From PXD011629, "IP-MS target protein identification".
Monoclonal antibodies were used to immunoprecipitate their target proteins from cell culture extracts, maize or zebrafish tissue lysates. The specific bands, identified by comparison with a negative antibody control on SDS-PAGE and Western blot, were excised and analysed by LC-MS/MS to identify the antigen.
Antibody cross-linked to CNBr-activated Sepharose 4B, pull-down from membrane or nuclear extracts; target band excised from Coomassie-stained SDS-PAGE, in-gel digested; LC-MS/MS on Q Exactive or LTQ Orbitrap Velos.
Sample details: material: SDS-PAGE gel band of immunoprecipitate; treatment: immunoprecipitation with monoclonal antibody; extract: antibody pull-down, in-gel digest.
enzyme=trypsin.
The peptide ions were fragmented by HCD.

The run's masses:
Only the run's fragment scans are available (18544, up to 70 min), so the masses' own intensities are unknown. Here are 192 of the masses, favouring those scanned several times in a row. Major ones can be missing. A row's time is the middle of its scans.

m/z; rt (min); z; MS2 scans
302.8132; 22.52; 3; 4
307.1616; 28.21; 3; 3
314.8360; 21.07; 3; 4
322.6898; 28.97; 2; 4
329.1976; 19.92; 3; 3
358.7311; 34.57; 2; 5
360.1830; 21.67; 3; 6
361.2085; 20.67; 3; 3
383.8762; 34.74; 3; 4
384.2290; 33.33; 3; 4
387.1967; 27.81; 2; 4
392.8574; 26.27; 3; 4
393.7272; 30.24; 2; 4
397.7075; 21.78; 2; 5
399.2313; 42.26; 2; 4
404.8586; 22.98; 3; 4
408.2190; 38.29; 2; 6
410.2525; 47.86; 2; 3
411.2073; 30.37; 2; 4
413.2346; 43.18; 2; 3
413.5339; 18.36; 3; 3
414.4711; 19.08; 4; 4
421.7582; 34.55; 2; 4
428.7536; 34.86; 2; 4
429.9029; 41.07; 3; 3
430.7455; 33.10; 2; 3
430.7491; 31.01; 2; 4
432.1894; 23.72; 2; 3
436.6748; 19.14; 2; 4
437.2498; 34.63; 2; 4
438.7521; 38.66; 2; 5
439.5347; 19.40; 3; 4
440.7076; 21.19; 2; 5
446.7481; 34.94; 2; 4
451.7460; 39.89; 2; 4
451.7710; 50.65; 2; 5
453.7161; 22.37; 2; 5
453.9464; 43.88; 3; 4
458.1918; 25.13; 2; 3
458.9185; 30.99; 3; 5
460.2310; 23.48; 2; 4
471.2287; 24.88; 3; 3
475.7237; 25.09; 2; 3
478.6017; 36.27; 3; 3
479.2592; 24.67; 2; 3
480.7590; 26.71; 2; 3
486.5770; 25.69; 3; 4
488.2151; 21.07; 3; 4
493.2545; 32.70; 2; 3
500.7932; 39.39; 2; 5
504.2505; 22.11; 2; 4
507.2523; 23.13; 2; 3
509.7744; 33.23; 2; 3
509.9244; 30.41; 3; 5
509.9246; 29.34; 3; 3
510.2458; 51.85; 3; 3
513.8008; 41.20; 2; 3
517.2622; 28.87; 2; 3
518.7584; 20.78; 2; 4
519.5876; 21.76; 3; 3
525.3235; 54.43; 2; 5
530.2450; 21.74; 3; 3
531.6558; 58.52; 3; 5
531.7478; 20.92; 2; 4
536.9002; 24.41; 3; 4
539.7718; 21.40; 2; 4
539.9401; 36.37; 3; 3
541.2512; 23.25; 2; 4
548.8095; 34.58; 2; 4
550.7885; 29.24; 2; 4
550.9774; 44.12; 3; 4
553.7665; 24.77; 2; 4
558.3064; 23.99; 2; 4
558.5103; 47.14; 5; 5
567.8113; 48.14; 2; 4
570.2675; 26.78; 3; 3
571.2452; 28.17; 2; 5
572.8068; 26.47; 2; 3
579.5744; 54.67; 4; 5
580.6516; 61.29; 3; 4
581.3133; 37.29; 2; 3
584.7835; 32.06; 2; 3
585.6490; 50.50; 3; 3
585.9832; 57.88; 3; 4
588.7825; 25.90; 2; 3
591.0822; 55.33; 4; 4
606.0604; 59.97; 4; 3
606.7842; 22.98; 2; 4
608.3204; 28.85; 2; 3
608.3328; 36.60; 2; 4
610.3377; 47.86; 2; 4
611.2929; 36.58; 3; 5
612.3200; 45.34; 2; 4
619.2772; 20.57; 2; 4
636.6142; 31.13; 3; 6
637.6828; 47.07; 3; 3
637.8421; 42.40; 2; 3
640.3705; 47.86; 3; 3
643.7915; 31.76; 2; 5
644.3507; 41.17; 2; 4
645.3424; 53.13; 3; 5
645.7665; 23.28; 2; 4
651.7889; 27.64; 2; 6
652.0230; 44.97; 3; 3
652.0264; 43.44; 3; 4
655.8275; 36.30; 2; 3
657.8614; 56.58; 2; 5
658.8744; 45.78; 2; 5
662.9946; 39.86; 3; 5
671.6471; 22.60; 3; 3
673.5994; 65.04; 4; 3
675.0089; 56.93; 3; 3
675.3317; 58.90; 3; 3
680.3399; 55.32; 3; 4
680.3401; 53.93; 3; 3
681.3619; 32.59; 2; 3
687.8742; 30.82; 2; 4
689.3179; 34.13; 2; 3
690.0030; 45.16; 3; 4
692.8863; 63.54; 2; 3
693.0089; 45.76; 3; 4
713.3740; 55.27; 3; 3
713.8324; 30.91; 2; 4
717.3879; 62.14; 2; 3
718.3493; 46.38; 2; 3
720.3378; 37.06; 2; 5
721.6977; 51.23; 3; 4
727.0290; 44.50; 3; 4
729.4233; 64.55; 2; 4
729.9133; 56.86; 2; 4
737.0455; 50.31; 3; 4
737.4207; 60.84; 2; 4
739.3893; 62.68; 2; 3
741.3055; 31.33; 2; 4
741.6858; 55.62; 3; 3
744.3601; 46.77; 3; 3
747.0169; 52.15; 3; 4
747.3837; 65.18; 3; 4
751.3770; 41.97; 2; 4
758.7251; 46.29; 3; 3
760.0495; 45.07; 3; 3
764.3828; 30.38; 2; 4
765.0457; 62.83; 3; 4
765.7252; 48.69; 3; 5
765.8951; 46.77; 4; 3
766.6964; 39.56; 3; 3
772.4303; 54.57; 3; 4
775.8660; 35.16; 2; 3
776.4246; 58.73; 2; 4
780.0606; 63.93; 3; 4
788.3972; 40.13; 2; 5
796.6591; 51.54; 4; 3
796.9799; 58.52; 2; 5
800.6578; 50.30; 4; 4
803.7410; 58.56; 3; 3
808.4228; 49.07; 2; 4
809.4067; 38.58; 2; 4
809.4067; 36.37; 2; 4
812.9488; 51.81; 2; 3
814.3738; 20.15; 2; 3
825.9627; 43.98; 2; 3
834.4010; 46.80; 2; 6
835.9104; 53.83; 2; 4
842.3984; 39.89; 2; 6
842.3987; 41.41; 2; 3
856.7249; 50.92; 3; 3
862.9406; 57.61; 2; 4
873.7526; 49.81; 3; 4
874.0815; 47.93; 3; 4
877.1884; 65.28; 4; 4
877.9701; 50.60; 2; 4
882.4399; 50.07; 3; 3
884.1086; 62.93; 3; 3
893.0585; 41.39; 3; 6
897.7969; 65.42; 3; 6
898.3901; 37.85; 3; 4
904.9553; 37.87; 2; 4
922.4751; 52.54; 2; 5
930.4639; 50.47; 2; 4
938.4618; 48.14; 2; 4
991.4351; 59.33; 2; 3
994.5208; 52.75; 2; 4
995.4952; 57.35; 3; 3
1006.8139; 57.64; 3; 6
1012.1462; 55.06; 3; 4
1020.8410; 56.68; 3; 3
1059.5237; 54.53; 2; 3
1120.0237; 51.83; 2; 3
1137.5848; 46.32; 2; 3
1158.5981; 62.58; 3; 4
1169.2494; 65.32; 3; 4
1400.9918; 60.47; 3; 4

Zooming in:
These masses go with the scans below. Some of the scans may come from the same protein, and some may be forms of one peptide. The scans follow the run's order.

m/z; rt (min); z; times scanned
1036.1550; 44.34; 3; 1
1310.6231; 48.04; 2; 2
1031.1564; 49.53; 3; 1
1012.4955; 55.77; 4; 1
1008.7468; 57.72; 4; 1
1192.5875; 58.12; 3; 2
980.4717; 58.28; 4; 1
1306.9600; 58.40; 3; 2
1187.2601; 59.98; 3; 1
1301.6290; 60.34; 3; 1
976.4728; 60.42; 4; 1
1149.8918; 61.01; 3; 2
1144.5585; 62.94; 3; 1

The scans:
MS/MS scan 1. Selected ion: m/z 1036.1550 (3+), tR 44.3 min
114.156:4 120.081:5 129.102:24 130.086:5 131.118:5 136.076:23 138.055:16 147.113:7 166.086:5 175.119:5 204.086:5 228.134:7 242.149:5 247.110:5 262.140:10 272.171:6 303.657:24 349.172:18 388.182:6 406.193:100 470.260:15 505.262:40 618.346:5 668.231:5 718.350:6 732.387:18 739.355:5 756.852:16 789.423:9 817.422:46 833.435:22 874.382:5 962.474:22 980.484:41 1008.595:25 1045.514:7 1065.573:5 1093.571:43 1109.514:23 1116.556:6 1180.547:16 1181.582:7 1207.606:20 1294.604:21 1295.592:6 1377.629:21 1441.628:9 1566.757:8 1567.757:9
Candidates, best first:
#1 EEGRVFVYINSGSGAVM[Oxidation]NAM[Oxidation]ETNLVGSDK, confident
Annotated peaks:
y1 147.113
y2 262.140
y3 349.172
y4 406.193
y5 505.262
y6 618.346
y7 732.387
y8 833.435
y9 962.474
y10 1109.514
y11 1180.547
y12 1294.604
y13 1441.628
b6 718.350
b7 817.422
b8 980.484
b9 1093.571
b10 1207.606
b15 1566.757
y1-H2O 129.102
y1-NH3 130.086
y3-H2O++ 166.086
y4-H2O 388.182
y10-CH4SO 1045.514
y11-CH4SO 1116.556
y13-CH4SO 1377.629
b14-H2O++ 739.355
a7 789.423
a9 1065.573
IN internal 228.134
VM[Oxidation] internal 247.110
imm F 120.081
imm Y 136.076
b15 isotope 1567.757

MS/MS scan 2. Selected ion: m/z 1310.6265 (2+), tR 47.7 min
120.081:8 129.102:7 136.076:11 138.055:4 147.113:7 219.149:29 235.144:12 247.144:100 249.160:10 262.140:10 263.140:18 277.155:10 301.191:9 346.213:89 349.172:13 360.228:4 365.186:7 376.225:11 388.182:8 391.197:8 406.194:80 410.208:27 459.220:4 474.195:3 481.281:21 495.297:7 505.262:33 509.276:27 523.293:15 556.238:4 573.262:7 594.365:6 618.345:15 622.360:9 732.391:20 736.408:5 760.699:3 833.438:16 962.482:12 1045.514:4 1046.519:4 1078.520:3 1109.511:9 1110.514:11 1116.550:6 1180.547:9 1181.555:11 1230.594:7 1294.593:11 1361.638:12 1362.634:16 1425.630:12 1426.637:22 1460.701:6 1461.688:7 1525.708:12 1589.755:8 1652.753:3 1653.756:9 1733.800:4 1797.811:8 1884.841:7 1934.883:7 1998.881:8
Against scan 1, the neutral mass is about 486.20 Da lighter. Recurring here: scan 1's y4, y5, y6, y7, y8, y9, y10 and y11.
Candidates, best first:
#1 VFVYINSGSGAVMN[Deamidated]AM[Oxidation]ETNLVGSDK, tentative
#2 VFVYINSGSGAVMNAM[Oxidation]ETNLVGSDK picked at isotope +1, doubtful
The 1 Da shift has two readings: isotope or deamidation.
Annotated peaks, assuming the first:
y1 147.113
y2 262.140
y3 349.172
y4 406.194
y5 505.262
y6 618.345
y7 732.391
y8 833.438
y9 962.482
y10 1109.511
y11 1180.547
y16 1653.756
y18 1797.811
y19 1884.841
y20 1998.881
b2 247.144
b3 346.213
b4 509.276
b5 622.360
b6 736.408
y1-H2O 129.102
y4-H2O 388.182
y10-CH4SO 1045.514
y11-CH4SO 1116.550
y14-CH4SO 1461.688
y16-CH4SO 1589.755
y18-CH4SO 1733.800
y20-CH4SO 1934.883
b11-NH3 1078.520
a2 219.149
a4 481.281
a5 594.365
VY-CO internal 235.144
YI-CO internal 249.160
VY internal 263.140
YI internal 277.155
VYI internal 376.225
YIN internal 391.197
FVY internal 410.208
FVYI internal 523.293
imm F 120.081
imm Y 136.076
y10-CH4SO isotope 1046.519
y10 isotope 1110.514
y11 isotope 1181.555

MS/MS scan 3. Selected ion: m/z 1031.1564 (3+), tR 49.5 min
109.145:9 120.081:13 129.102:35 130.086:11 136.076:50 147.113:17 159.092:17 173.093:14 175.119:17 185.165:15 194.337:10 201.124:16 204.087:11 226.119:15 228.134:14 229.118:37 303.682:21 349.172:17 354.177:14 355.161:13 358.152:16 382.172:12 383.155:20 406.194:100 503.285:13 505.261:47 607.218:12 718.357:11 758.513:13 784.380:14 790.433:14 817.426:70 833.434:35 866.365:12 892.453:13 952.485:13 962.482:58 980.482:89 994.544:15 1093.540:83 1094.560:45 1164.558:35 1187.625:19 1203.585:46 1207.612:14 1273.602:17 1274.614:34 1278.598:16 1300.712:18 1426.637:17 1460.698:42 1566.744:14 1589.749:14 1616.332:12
Candidates, best first:
#1 EEGRVFVYINSGSGAVM[Oxidation]NAMETNLVGSDK picked at isotope +1, confident
Annotated peaks:
y1 147.113
y3 349.172
y4 406.194
y5 505.261
y8 833.434
y9 962.482
y11 1164.558
y12 1278.598
b6 718.357
b7 817.426
b8 980.482
b10 1207.612
b15 1566.744
y1-H2O 129.102
y1-NH3 130.086
y14-CH4SO 1460.698
a8 952.485
IN internal 228.134
imm F 120.081
imm Y 136.076

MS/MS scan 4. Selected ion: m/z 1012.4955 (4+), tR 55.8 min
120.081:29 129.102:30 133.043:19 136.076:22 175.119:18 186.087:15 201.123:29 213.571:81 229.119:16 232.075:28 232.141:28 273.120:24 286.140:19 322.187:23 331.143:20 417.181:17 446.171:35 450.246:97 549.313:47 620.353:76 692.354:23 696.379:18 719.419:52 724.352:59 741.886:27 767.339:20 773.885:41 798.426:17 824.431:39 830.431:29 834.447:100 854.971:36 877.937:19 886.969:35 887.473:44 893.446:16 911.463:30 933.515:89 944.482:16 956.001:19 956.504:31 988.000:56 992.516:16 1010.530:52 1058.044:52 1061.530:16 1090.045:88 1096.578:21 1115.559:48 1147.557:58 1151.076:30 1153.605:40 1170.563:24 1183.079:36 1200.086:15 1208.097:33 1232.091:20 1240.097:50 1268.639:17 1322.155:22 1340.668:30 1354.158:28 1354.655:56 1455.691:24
Candidates, best first:
#1 KLGSYFGASVC[Carbamidomethyl]AVDLNADGFSDLLVGAPM[Oxidation]QSTIREEGR, confident
Annotated peaks:
y1 175.119
y2 232.141
y13++ 724.352
y14++ 773.885
y15++ 830.431
y16++ 886.969
y17++ 944.482
y18++ 988.000
y19++ 1061.530
y20++ 1090.045
y21++ 1147.557
y22++ 1183.079
y23++ 1240.097
y25++ 1354.158
b6 696.379
b8 824.431
b9 911.463
b10 1010.530
b11 1170.563
b13 1340.668
b14 1455.691
y13-CH4SO++ 692.354
y14-CH4SO++ 741.886
y15-CH4SO++ 798.426
y16-CH4SO++ 854.971
y18-CH4SO++ 956.001
y20-CH4SO++ 1058.044
y21-CH4SO++ 1115.559
y22-CH4SO++ 1151.076
y23-CH4SO++ 1208.097
y25-CH4SO++ 1322.155
b9-H2O 893.446
b10-H2O 992.516
NA internal 186.087
DL internal 229.119
C[Carbamidomethyl]A internal 232.075
AVD internal 286.140
VC[Carbamidomethyl]A internal 331.143
C[Carbamidomethyl]AVD internal 446.171
imm F 120.081
imm C(cam) 133.043
imm Y 136.076
y16++ isotope 887.473
y18-CH4SO++ isotope 956.504
y25++ isotope 1354.655
Looks chimeric with: SLSM[Oxidation]FGQSISGQIDADNNGYVDVAVGAFR, 3+, precursor 1012.15. Ions: b2 201.123, y2 322.187, y4 450.246, y5 549.313, y6 620.353, y7 719.419, b7 767.339, y8 834.447, y9 933.515, y10 1096.578, y11 1153.605

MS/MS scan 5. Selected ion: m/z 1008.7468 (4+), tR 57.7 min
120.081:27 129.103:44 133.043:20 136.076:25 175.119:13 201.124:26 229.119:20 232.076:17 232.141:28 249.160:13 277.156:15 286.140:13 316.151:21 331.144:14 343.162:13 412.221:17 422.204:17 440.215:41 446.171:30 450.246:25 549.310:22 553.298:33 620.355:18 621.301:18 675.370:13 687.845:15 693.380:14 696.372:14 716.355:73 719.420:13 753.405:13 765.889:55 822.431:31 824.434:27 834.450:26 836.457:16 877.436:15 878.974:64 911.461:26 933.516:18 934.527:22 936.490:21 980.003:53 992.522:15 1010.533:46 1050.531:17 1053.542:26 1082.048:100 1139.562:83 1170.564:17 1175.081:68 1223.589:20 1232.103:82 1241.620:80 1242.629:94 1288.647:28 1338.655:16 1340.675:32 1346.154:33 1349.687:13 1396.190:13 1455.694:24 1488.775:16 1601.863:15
Candidates, best first:
#1 KLGSYFGASVC[Carbamidomethyl]AVDLNADGFSDLLVGAPMQSTIREEGR picked at isotope +1, confident
Annotated peaks:
y1 175.119
y2 232.141
y12++ 687.845
y13++ 716.355
y14++ 765.889
y15++ 822.431
y16++ 878.974
y17++ 936.490
y18++ 980.003
y19++ 1053.542
y20++ 1082.048
y21++ 1139.562
y22++ 1175.081
y23++ 1232.103
y24++ 1288.647
y25++ 1346.154
b5 549.310
b6 696.372
b8 824.434
b9 911.461
b10 1010.533
b11 1170.564
b12++ 621.301
b13 1340.675
b14 1455.694
b17++ 877.436
b10-H2O 992.522
b12-H2O 1223.589
DL-CO internal 201.124
DL internal 229.119
C[Carbamidomethyl]A internal 232.076
AVD internal 286.140
SDL internal 316.151
VC[Carbamidomethyl]A internal 331.144
DLN internal 343.162
C[Carbamidomethyl]AVD internal 446.171
imm F 120.081
imm C(cam) 133.043
imm Y 136.076

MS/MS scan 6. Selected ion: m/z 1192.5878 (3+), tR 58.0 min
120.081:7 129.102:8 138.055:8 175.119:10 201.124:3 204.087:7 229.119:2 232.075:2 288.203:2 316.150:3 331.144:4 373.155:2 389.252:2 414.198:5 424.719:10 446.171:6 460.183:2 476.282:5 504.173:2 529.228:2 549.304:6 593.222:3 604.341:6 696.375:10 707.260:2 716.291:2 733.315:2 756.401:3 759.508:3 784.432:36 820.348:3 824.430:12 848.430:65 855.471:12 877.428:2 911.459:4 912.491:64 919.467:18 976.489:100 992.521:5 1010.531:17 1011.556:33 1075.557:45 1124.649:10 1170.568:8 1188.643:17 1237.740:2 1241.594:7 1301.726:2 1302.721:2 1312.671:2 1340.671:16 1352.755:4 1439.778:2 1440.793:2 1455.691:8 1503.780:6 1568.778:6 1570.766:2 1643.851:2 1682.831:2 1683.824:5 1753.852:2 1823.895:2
Relative to scan 4, the neutral mass is about 471.21 Da lighter. The peaks in common include scan 4's b6, b8, b9, b10, b11, b13, b14 and y1.
Candidates, best first:
#1 KLGSYFGASVC[Carbamidomethyl]AVDLNADGFSDLLVGAPM[Oxidation]QSTIR, confident
Annotated peaks:
y1 175.119
y2 288.203
y3 389.252
y4 476.282
y5 604.341
y7 848.430
y7++ 424.719
y8 919.467
y9 976.489
y10 1075.557
y11 1188.643
y12 1301.726
y14 1503.780
b5 549.304
b6 696.375
b8 824.430
b9 911.459
b10 1010.531
b11 1170.568
b12 1241.594
b13 1340.671
b14 1455.691
b15 1568.778
b16 1682.831
b17 1753.852
b17++ 877.428
y7-CH4SO 784.432
y8-CH4SO 855.471
y9-CH4SO 912.491
y10-CH4SO 1011.556
y11-CH4SO 1124.649
y13-CH4SO 1352.755
y14-CH4SO 1439.778
b10-H2O 992.521
a13 1312.671
DL-CO internal 201.124
DL internal 229.119
C[Carbamidomethyl]A internal 232.075
SDL internal 316.150
VC[Carbamidomethyl]A internal 331.144
PM[Oxidation]Q internal 373.155
DLNA internal 414.198
C[Carbamidomethyl]AVD internal 446.171
PM[Oxidation]QS internal 460.183
imm F 120.081
y12 isotope 1302.721
y14-CH4SO isotope 1440.793
b16 isotope 1683.824

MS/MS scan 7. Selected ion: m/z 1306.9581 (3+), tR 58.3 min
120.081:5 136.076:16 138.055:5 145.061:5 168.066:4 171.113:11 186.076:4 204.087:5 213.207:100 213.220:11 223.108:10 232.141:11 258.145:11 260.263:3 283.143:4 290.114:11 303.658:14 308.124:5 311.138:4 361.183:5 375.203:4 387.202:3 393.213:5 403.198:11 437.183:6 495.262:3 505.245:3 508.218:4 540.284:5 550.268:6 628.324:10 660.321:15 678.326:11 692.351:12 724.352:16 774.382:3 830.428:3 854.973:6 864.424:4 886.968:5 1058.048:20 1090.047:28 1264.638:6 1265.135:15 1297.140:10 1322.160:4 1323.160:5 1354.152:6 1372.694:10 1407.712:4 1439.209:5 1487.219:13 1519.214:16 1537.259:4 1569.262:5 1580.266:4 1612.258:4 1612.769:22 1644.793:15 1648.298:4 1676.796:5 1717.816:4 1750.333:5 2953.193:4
Compared with scan 4, the neutral mass is about 128.10 Da lighter. Shared peaks include that scan's y2, y13++, y15++, y16++, y20++ and y25++.
Candidates, best first:
#1 LGSYFGASVC[Carbamidomethyl]AVDLNADGFSDLLVGAPM[Oxidation]QSTIREEGR, fairly confident
Annotated peaks:
y2 232.141
y3 361.183
y11++ 660.321
y13++ 724.352
y15++ 830.428
y16++ 886.968
y20++ 1090.047
y25++ 1354.152
y27++ 1439.209
y28++ 1519.214
y30++ 1612.258
b2 171.113
b3 258.145
y5-H2O 628.324
y13-CH4SO++ 692.351
y16-CH4SO++ 854.973
y20-CH4SO++ 1058.048
y25-CH4SO++ 1322.160
y28-CH4SO++ 1487.219
y30-CH4SO++ 1580.266
b4-H2O 403.198
b5-H2O 550.268
b7-H2O 678.326
b9-H2O 864.424
GSY-H2O internal 290.114
GSY internal 308.124
imm F 120.081
imm Y 136.076

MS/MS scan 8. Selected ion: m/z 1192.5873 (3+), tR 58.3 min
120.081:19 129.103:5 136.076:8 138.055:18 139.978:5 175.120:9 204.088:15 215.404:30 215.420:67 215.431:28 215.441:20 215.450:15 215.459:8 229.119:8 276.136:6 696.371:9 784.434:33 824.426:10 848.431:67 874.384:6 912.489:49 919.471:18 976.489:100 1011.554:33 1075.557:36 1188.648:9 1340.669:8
The same precursor as scan 6 and at about the same time. Recurring here: scan 6's b8, b13, y1, y7, y8, y9, y10 and y11.
Candidates, best first:
#1 KLGSYFGASVC[Carbamidomethyl]AVDLNADGFSDLLVGAPM[Oxidation]QSTIR, fairly confident
Annotated peaks:
y1 175.120
y7 848.431
y8 919.471
y9 976.489
y10 1075.557
y11 1188.648
b6 696.371
b8 824.426
b13 1340.669
y7-CH4SO 784.434
y9-CH4SO 912.489
y10-CH4SO 1011.554
DL internal 229.119
FGA internal 276.136
imm F 120.081
imm Y 136.076

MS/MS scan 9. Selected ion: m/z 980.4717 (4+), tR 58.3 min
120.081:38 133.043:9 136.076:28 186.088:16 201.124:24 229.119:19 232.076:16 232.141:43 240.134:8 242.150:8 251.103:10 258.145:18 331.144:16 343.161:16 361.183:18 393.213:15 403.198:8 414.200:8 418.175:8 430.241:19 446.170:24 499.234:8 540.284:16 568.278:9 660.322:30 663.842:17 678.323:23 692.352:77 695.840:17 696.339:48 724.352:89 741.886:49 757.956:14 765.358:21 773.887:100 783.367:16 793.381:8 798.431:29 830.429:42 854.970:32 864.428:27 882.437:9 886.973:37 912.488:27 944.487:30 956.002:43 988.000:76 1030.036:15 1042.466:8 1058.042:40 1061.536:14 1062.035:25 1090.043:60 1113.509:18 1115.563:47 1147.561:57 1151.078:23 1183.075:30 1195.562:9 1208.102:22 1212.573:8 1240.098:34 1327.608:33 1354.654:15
Same neutral mass as scan 7, in a different charge state and at about the same time. Recurring here: scan 7's b3, y2, y3, y11++, y13++, y15++, y16++ and y20++.
Candidates, best first:
#1 LGSYFGASVC[Carbamidomethyl]AVDLNADGFSDLLVGAPM[Oxidation]QSTIREEGR, confident
Annotated peaks:
y2 232.141
y3 361.183
y11++ 660.322
y12++ 695.840
y13++ 724.352
y14++ 773.887
y15++ 830.429
y16++ 886.973
y17++ 944.487
y18++ 988.000
y19++ 1061.536
y20++ 1090.043
y21++ 1147.561
y22++ 1183.075
y23++ 1240.098
b3 258.145
b5 568.278
b7 696.339
b8 783.367
b9 882.437
b10 1042.466
b11 1113.509
b12 1212.573
b13 1327.608
y12-CH4SO++ 663.842
y13-CH4SO++ 692.352
y14-CH4SO++ 741.886
y15-CH4SO++ 798.431
y16-CH4SO++ 854.970
y17-CH4SO++ 912.488
y18-CH4SO++ 956.002
y20-CH4SO++ 1058.042
y21-CH4SO++ 1115.563
y22-CH4SO++ 1151.078
y23-CH4SO++ 1208.102
b3-H2O 240.134
b4-H2O 403.198
b7-H2O 678.323
b8-H2O 765.358
b9-H2O 864.428
a5 540.284
NA internal 186.088
DL-CO internal 201.124
DL internal 229.119
C[Carbamidomethyl]A internal 232.076
SY internal 251.103
VC[Carbamidomethyl]A internal 331.144
DLN internal 343.161
DLNA internal 414.200
ASVC[Carbamidomethyl] internal 418.175
C[Carbamidomethyl]AVD internal 446.170
imm F 120.081
imm C(cam) 133.043
imm Y 136.076
y19++ isotope 1062.035

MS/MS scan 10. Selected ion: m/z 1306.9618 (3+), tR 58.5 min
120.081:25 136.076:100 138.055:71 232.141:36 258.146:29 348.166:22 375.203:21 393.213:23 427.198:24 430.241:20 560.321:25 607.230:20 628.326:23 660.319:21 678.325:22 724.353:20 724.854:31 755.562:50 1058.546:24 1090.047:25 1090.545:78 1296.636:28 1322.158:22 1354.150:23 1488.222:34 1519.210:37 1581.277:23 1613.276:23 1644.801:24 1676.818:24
Same neutral mass as scan 9, at another charge and at about the same time. Recurring here: that scan's b3, y2, y11++, y13++ and y20++.
Candidates, best first:
#1 LGSYFGASVC[Carbamidomethyl]AVDLNADGFSDLLVGAPM[Oxidation]QSTIREEGR, tentative
Annotated peaks:
y2 232.141
y11++ 660.319
y13++ 724.353
y20++ 1090.047
y24++ 1296.636
y25++ 1354.150
y28++ 1519.210
b3 258.146
y5-H2O 628.326
y25-CH4SO++ 1322.158
b7-H2O 678.325
imm F 120.081
imm Y 136.076
y13++ isotope 724.854

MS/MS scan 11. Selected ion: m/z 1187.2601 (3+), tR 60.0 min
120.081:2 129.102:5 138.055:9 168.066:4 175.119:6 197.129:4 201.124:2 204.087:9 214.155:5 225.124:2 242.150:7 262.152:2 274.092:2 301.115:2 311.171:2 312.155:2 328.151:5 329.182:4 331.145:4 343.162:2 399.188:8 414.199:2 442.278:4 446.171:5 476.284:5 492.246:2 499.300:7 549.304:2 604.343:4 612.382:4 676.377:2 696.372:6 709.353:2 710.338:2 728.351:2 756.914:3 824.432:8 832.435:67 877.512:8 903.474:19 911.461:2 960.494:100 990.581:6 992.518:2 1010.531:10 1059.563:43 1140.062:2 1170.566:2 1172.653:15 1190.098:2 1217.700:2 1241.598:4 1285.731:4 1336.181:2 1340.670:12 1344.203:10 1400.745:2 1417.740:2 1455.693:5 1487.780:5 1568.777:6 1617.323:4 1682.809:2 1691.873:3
Relative to scan 8, the neutral mass is about 15.98 Da lighter. Shared peaks include scan 8's b6, b8, b13 and y1. Moved by the same mass: that scan's y7 to 832.435, y8 to 903.474, y9 to 960.494, y10 to 1059.563, y11 to 1172.653.
Candidates, best first:
#1 KLGSYFGASVC[Carbamidomethyl]AVDLNADGFSDLLVGAPMQSTIR, confident
Annotated peaks:
y1 175.119
y4 476.284
y5 604.343
y7 832.435
y8 903.474
y9 960.494
y10 1059.563
y11 1172.653
y12 1285.731
y14 1487.780
y16 1691.873
b5 549.304
b6 696.372
b8 824.432
b9 911.461
b10 1010.531
b11 1170.566
b12 1241.598
b13 1340.670
b14 1455.693
b14++ 728.351
b15 1568.777
b16 1682.809
b10-H2O 992.518
NAD internal 301.115
VC[Carbamidomethyl]A internal 331.145
DLN internal 343.162
DLNA internal 414.199
C[Carbamidomethyl]AVD internal 446.171
imm F 120.081
Looks chimeric with: QLSPTEAFPVLVGDMDNSGSLNAQVIHQLGPGLR, 3+, precursor 1187.61. Ions: b2 242.150, b3 329.182, y4 442.278, y5 499.300, y6 612.382, y9 990.581

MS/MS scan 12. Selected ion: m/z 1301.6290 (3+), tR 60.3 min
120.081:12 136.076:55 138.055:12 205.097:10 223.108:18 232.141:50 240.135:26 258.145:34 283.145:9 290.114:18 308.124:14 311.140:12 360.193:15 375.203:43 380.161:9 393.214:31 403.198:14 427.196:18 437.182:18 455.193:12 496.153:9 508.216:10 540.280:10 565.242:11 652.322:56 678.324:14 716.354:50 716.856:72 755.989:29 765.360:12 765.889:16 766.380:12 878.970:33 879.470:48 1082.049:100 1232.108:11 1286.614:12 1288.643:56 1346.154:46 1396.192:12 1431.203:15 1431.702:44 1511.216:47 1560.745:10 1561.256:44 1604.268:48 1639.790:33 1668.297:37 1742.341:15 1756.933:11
Against scan 7, this peptide measures about 15.99 Da lighter. Recurring here: that scan's b3 and y2. Moved by the same mass, divided by the ion's charge: that scan's y11++ to 652.322, y13++ to 716.354, y16++ to 878.970, y20++ to 1082.049, y25++ to 1346.154.
Candidates, best first:
#1 LGSYFGASVC[Carbamidomethyl]AVDLNADGFSDLLVGAPMQSTIREEGR, fairly confident
Annotated peaks:
y2 232.141
y11++ 652.322
y13 1431.702
y13++ 716.354
y14++ 765.889
y16 1756.933
y16++ 878.970
y20++ 1082.049
y23++ 1232.108
y24++ 1288.643
y25++ 1346.154
y27++ 1431.203
y28++ 1511.216
y29++ 1560.745
y30++ 1604.268
y31++ 1639.790
y32++ 1668.297
b3 258.145
y11-NH3 1286.614
b3-H2O 240.135
b4-H2O 403.198
b7-H2O 678.324
b8-H2O 765.360
FG internal 205.097
YF-CO internal 283.145
GSY-H2O internal 290.114
GSY internal 308.124
YF internal 311.140
GSYF internal 455.193
imm F 120.081
imm Y 136.076
y13++ isotope 716.856
y16++ isotope 879.470

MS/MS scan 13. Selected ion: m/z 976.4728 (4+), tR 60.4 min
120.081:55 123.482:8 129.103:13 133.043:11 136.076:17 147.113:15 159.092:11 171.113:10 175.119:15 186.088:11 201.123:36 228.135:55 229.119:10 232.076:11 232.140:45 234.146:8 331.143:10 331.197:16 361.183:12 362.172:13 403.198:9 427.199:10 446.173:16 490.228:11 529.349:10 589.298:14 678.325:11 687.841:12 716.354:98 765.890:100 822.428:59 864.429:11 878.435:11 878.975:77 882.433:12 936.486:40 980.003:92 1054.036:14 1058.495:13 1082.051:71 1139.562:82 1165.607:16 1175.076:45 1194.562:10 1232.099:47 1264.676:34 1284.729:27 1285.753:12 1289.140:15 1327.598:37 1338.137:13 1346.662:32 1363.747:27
Same neutral mass as scan 12, at another charge and at about the same time. Recurring here: that scan's y2, y13++, y14++, y16++, y20++ and y23++.
Candidates, best first:
#1 LGSYFGASVC[Carbamidomethyl]AVDLNADGFSDLLVGAPMQSTIREEGR, confident
Annotated peaks:
y1 175.119
y2 232.140
y3 361.183
y4 490.228
y12++ 687.841
y13++ 716.354
y14++ 765.890
y15++ 822.428
y16++ 878.975
y17++ 936.486
y18++ 980.003
y20++ 1082.051
y21++ 1139.562
y22++ 1175.076
y23++ 1232.099
b2 171.113
b9 882.433
b13 1327.598
b4-H2O 403.198
b7-H2O 678.325
b9-H2O 864.429
b12-H2O 1194.562
NA internal 186.088
DL-CO internal 201.123
LN internal 228.135
DL internal 229.119
C[Carbamidomethyl]A internal 232.076
VC[Carbamidomethyl]A internal 331.143
C[Carbamidomethyl]AVD internal 446.173
imm F 120.081
imm C(cam) 133.043
imm Y 136.076

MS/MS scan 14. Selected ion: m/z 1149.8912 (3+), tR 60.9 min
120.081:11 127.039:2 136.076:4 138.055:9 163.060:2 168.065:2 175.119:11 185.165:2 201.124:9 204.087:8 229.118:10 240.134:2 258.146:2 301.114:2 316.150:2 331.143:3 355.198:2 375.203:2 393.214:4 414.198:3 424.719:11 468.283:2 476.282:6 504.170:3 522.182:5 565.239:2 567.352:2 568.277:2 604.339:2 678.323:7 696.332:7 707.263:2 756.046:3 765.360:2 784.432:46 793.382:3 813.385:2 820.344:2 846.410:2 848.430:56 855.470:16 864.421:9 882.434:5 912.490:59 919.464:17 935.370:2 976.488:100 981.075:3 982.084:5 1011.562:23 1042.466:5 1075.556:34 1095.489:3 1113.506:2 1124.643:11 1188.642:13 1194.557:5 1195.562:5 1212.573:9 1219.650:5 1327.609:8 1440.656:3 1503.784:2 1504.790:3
Against scan 8, the neutral mass is about 128.09 Da lighter. Shared peaks include that scan's y1, y7, y8, y9, y10 and y11. Moved by the same mass: scan 8's b6 to 568.277 (b5 here), b8 to 696.332 (b7 here), b13 to 1212.573 (b12 here).
Candidates, best first:
#1 LGSYFGASVC[Carbamidomethyl]AVDLNADGFSDLLVGAPM[Oxidation]QSTIR, confident
Annotated peaks:
y1 175.119
y4 476.282
y5 604.339
y7 848.430
y7++ 424.719
y8 919.464
y9 976.488
y10 1075.556
y11 1188.642
y14 1503.784
b3 258.146
b5 568.277
b7 696.332
b9 882.434
b10 1042.466
b11 1113.506
b12 1212.573
b13 1327.609
y7-CH4SO 784.432
y8-CH4SO 855.470
y9-CH4SO 912.490
y10-CH4SO 1011.562
y11-CH4SO 1124.643
b3-H2O 240.134
b7-H2O 678.323
b8-H2O 765.360
b9-H2O 864.421
b11-H2O 1095.489
b12-H2O 1194.557
DL-CO internal 201.124
DL internal 229.118
NAD internal 301.114
SDL internal 316.150
VC[Carbamidomethyl]A internal 331.143
DLNA internal 414.198
imm F 120.081
imm Y 136.076
b12-H2O isotope 1195.562
y14 isotope 1504.790

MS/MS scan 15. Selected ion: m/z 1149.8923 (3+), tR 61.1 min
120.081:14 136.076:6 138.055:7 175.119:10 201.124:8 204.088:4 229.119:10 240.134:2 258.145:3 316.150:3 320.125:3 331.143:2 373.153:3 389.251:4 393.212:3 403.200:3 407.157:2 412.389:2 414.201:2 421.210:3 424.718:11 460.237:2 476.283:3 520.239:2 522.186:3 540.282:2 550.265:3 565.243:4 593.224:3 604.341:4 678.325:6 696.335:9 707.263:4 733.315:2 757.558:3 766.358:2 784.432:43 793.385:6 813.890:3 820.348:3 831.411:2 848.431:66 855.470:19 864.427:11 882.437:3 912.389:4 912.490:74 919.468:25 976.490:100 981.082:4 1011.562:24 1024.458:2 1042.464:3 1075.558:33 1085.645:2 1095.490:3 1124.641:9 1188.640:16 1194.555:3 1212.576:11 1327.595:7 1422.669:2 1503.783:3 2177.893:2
Same precursor as scan 14 and at about the same time. Shared peaks include that scan's y5, y7, y7++, y8, y9, y10, y11 and y14.
Candidates, best first:
#1 LGSYFGASVC[Carbamidomethyl]AVDLNADGFSDLLVGAPM[Oxidation]QSTIR, confident
Annotated peaks:
y1 175.119
y3 389.251
y4 476.283
y5 604.341
y7 848.431
y7++ 424.718
y8 919.468
y8++ 460.237
y9 976.490
y10 1075.558
y11 1188.640
y14 1503.783
b3 258.145
b4 421.210
b7 696.335
b9 882.437
b10 1042.464
b12 1212.576
b13 1327.595
y7-CH4SO 784.432
y8-CH4SO 855.470
y9-CH4SO 912.490
y10-CH4SO 1011.562
y11-CH4SO 1124.641
b3-H2O 240.134
b4-H2O 403.200
b5-H2O 550.265
b7-H2O 678.325
b9-H2O 864.427
b10-H2O 1024.458
b11-H2O 1095.490
b12-H2O 1194.555
b14-H2O 1422.669
a4 393.212
DL-CO internal 201.124
DL internal 229.119
SDL internal 316.150
DGF internal 320.125
VC[Carbamidomethyl]A internal 331.143
PM[Oxidation]Q internal 373.153
DGFS internal 407.157
DLNA internal 414.201
imm F 120.081
imm Y 136.076

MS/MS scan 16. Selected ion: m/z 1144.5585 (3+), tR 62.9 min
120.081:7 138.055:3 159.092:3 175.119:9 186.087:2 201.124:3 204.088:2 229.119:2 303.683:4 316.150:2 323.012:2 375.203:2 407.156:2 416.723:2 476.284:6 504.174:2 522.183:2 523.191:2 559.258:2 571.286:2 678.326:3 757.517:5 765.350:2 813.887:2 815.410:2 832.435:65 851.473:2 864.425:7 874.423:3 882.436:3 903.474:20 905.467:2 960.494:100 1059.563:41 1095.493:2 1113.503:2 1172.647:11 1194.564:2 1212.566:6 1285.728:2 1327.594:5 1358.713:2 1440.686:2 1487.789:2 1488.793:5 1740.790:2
Compared with scan 14, this peptide measures about 16.00 Da lighter. The peaks in common include that scan's b9, b11, b12, b13, y1 and y4. Shifted by that mass, divided by the ion's charge: scan 14's y7 to 832.435, y7++ to 416.723, y8 to 903.474, y9 to 960.494, y10 to 1059.563.
Candidates, best first:
#1 LGSYFGASVC[Carbamidomethyl]AVDLNADGFSDLLVGAPMQSTIR, fairly confident
Annotated peaks:
y1 175.119
y4 476.284
y7 832.435
y7++ 416.723
y8 903.474
y9 960.494
y10 1059.563
y11 1172.647
y12 1285.728
y14 1487.789
b9 882.436
b11 1113.503
b12 1212.566
b13 1327.594
b14 1440.686
b17 1740.790
y7-NH3 815.410
b7-H2O 678.326
b8-H2O 765.350
b9-H2O 864.425
b11-H2O 1095.493
b12-H2O 1194.564
NA internal 186.087
DL-CO internal 201.124
DL internal 229.119
SDL internal 316.150
DGFS internal 407.156
imm F 120.081

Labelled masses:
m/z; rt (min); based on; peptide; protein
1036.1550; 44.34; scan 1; EEGRVFVYINSGSGAVM[Oxidation]NAM[Oxidation]ETNLVGSDK; ITGA4
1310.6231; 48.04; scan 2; VFVYINSGSGAVMN[Deamidated]AM[Oxidation]ETNLVGSDK (uncertain); ITGA4
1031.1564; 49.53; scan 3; EEGRVFVYINSGSGAVM[Oxidation]NAMETNLVGSDK picked at isotope +1; ITGA4
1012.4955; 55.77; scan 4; KLGSYFGASVC[Carbamidomethyl]AVDLNADGFSDLLVGAPM[Oxidation]QSTIREEGR; ITGA4
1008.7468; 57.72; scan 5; KLGSYFGASVC[Carbamidomethyl]AVDLNADGFSDLLVGAPMQSTIREEGR picked at isotope +1; ITGA4
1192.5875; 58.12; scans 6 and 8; KLGSYFGASVC[Carbamidomethyl]AVDLNADGFSDLLVGAPM[Oxidation]QSTIR; ITGA4
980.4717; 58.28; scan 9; LGSYFGASVC[Carbamidomethyl]AVDLNADGFSDLLVGAPM[Oxidation]QSTIREEGR; ITGA4
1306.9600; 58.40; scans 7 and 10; LGSYFGASVC[Carbamidomethyl]AVDLNADGFSDLLVGAPM[Oxidation]QSTIREEGR; ITGA4
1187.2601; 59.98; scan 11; KLGSYFGASVC[Carbamidomethyl]AVDLNADGFSDLLVGAPMQSTIR; ITGA4
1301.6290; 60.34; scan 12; LGSYFGASVC[Carbamidomethyl]AVDLNADGFSDLLVGAPMQSTIREEGR; ITGA4
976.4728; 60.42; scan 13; LGSYFGASVC[Carbamidomethyl]AVDLNADGFSDLLVGAPMQSTIREEGR; ITGA4
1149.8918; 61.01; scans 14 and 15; LGSYFGASVC[Carbamidomethyl]AVDLNADGFSDLLVGAPM[Oxidation]QSTIR; ITGA4
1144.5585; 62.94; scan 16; LGSYFGASVC[Carbamidomethyl]AVDLNADGFSDLLVGAPMQSTIR; ITGA4

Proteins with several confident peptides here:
- Scans 1, 2, 3, 4, 5, 6, 7, 8, 9, 11, 12, 13, 14, 15 and 16: 6 peptides of Integrin alpha-4 (ITGA4, P13612, Homo sapiens). These scans cover residues 301-363 of its 1032 residues. Scan 10 may belong here too.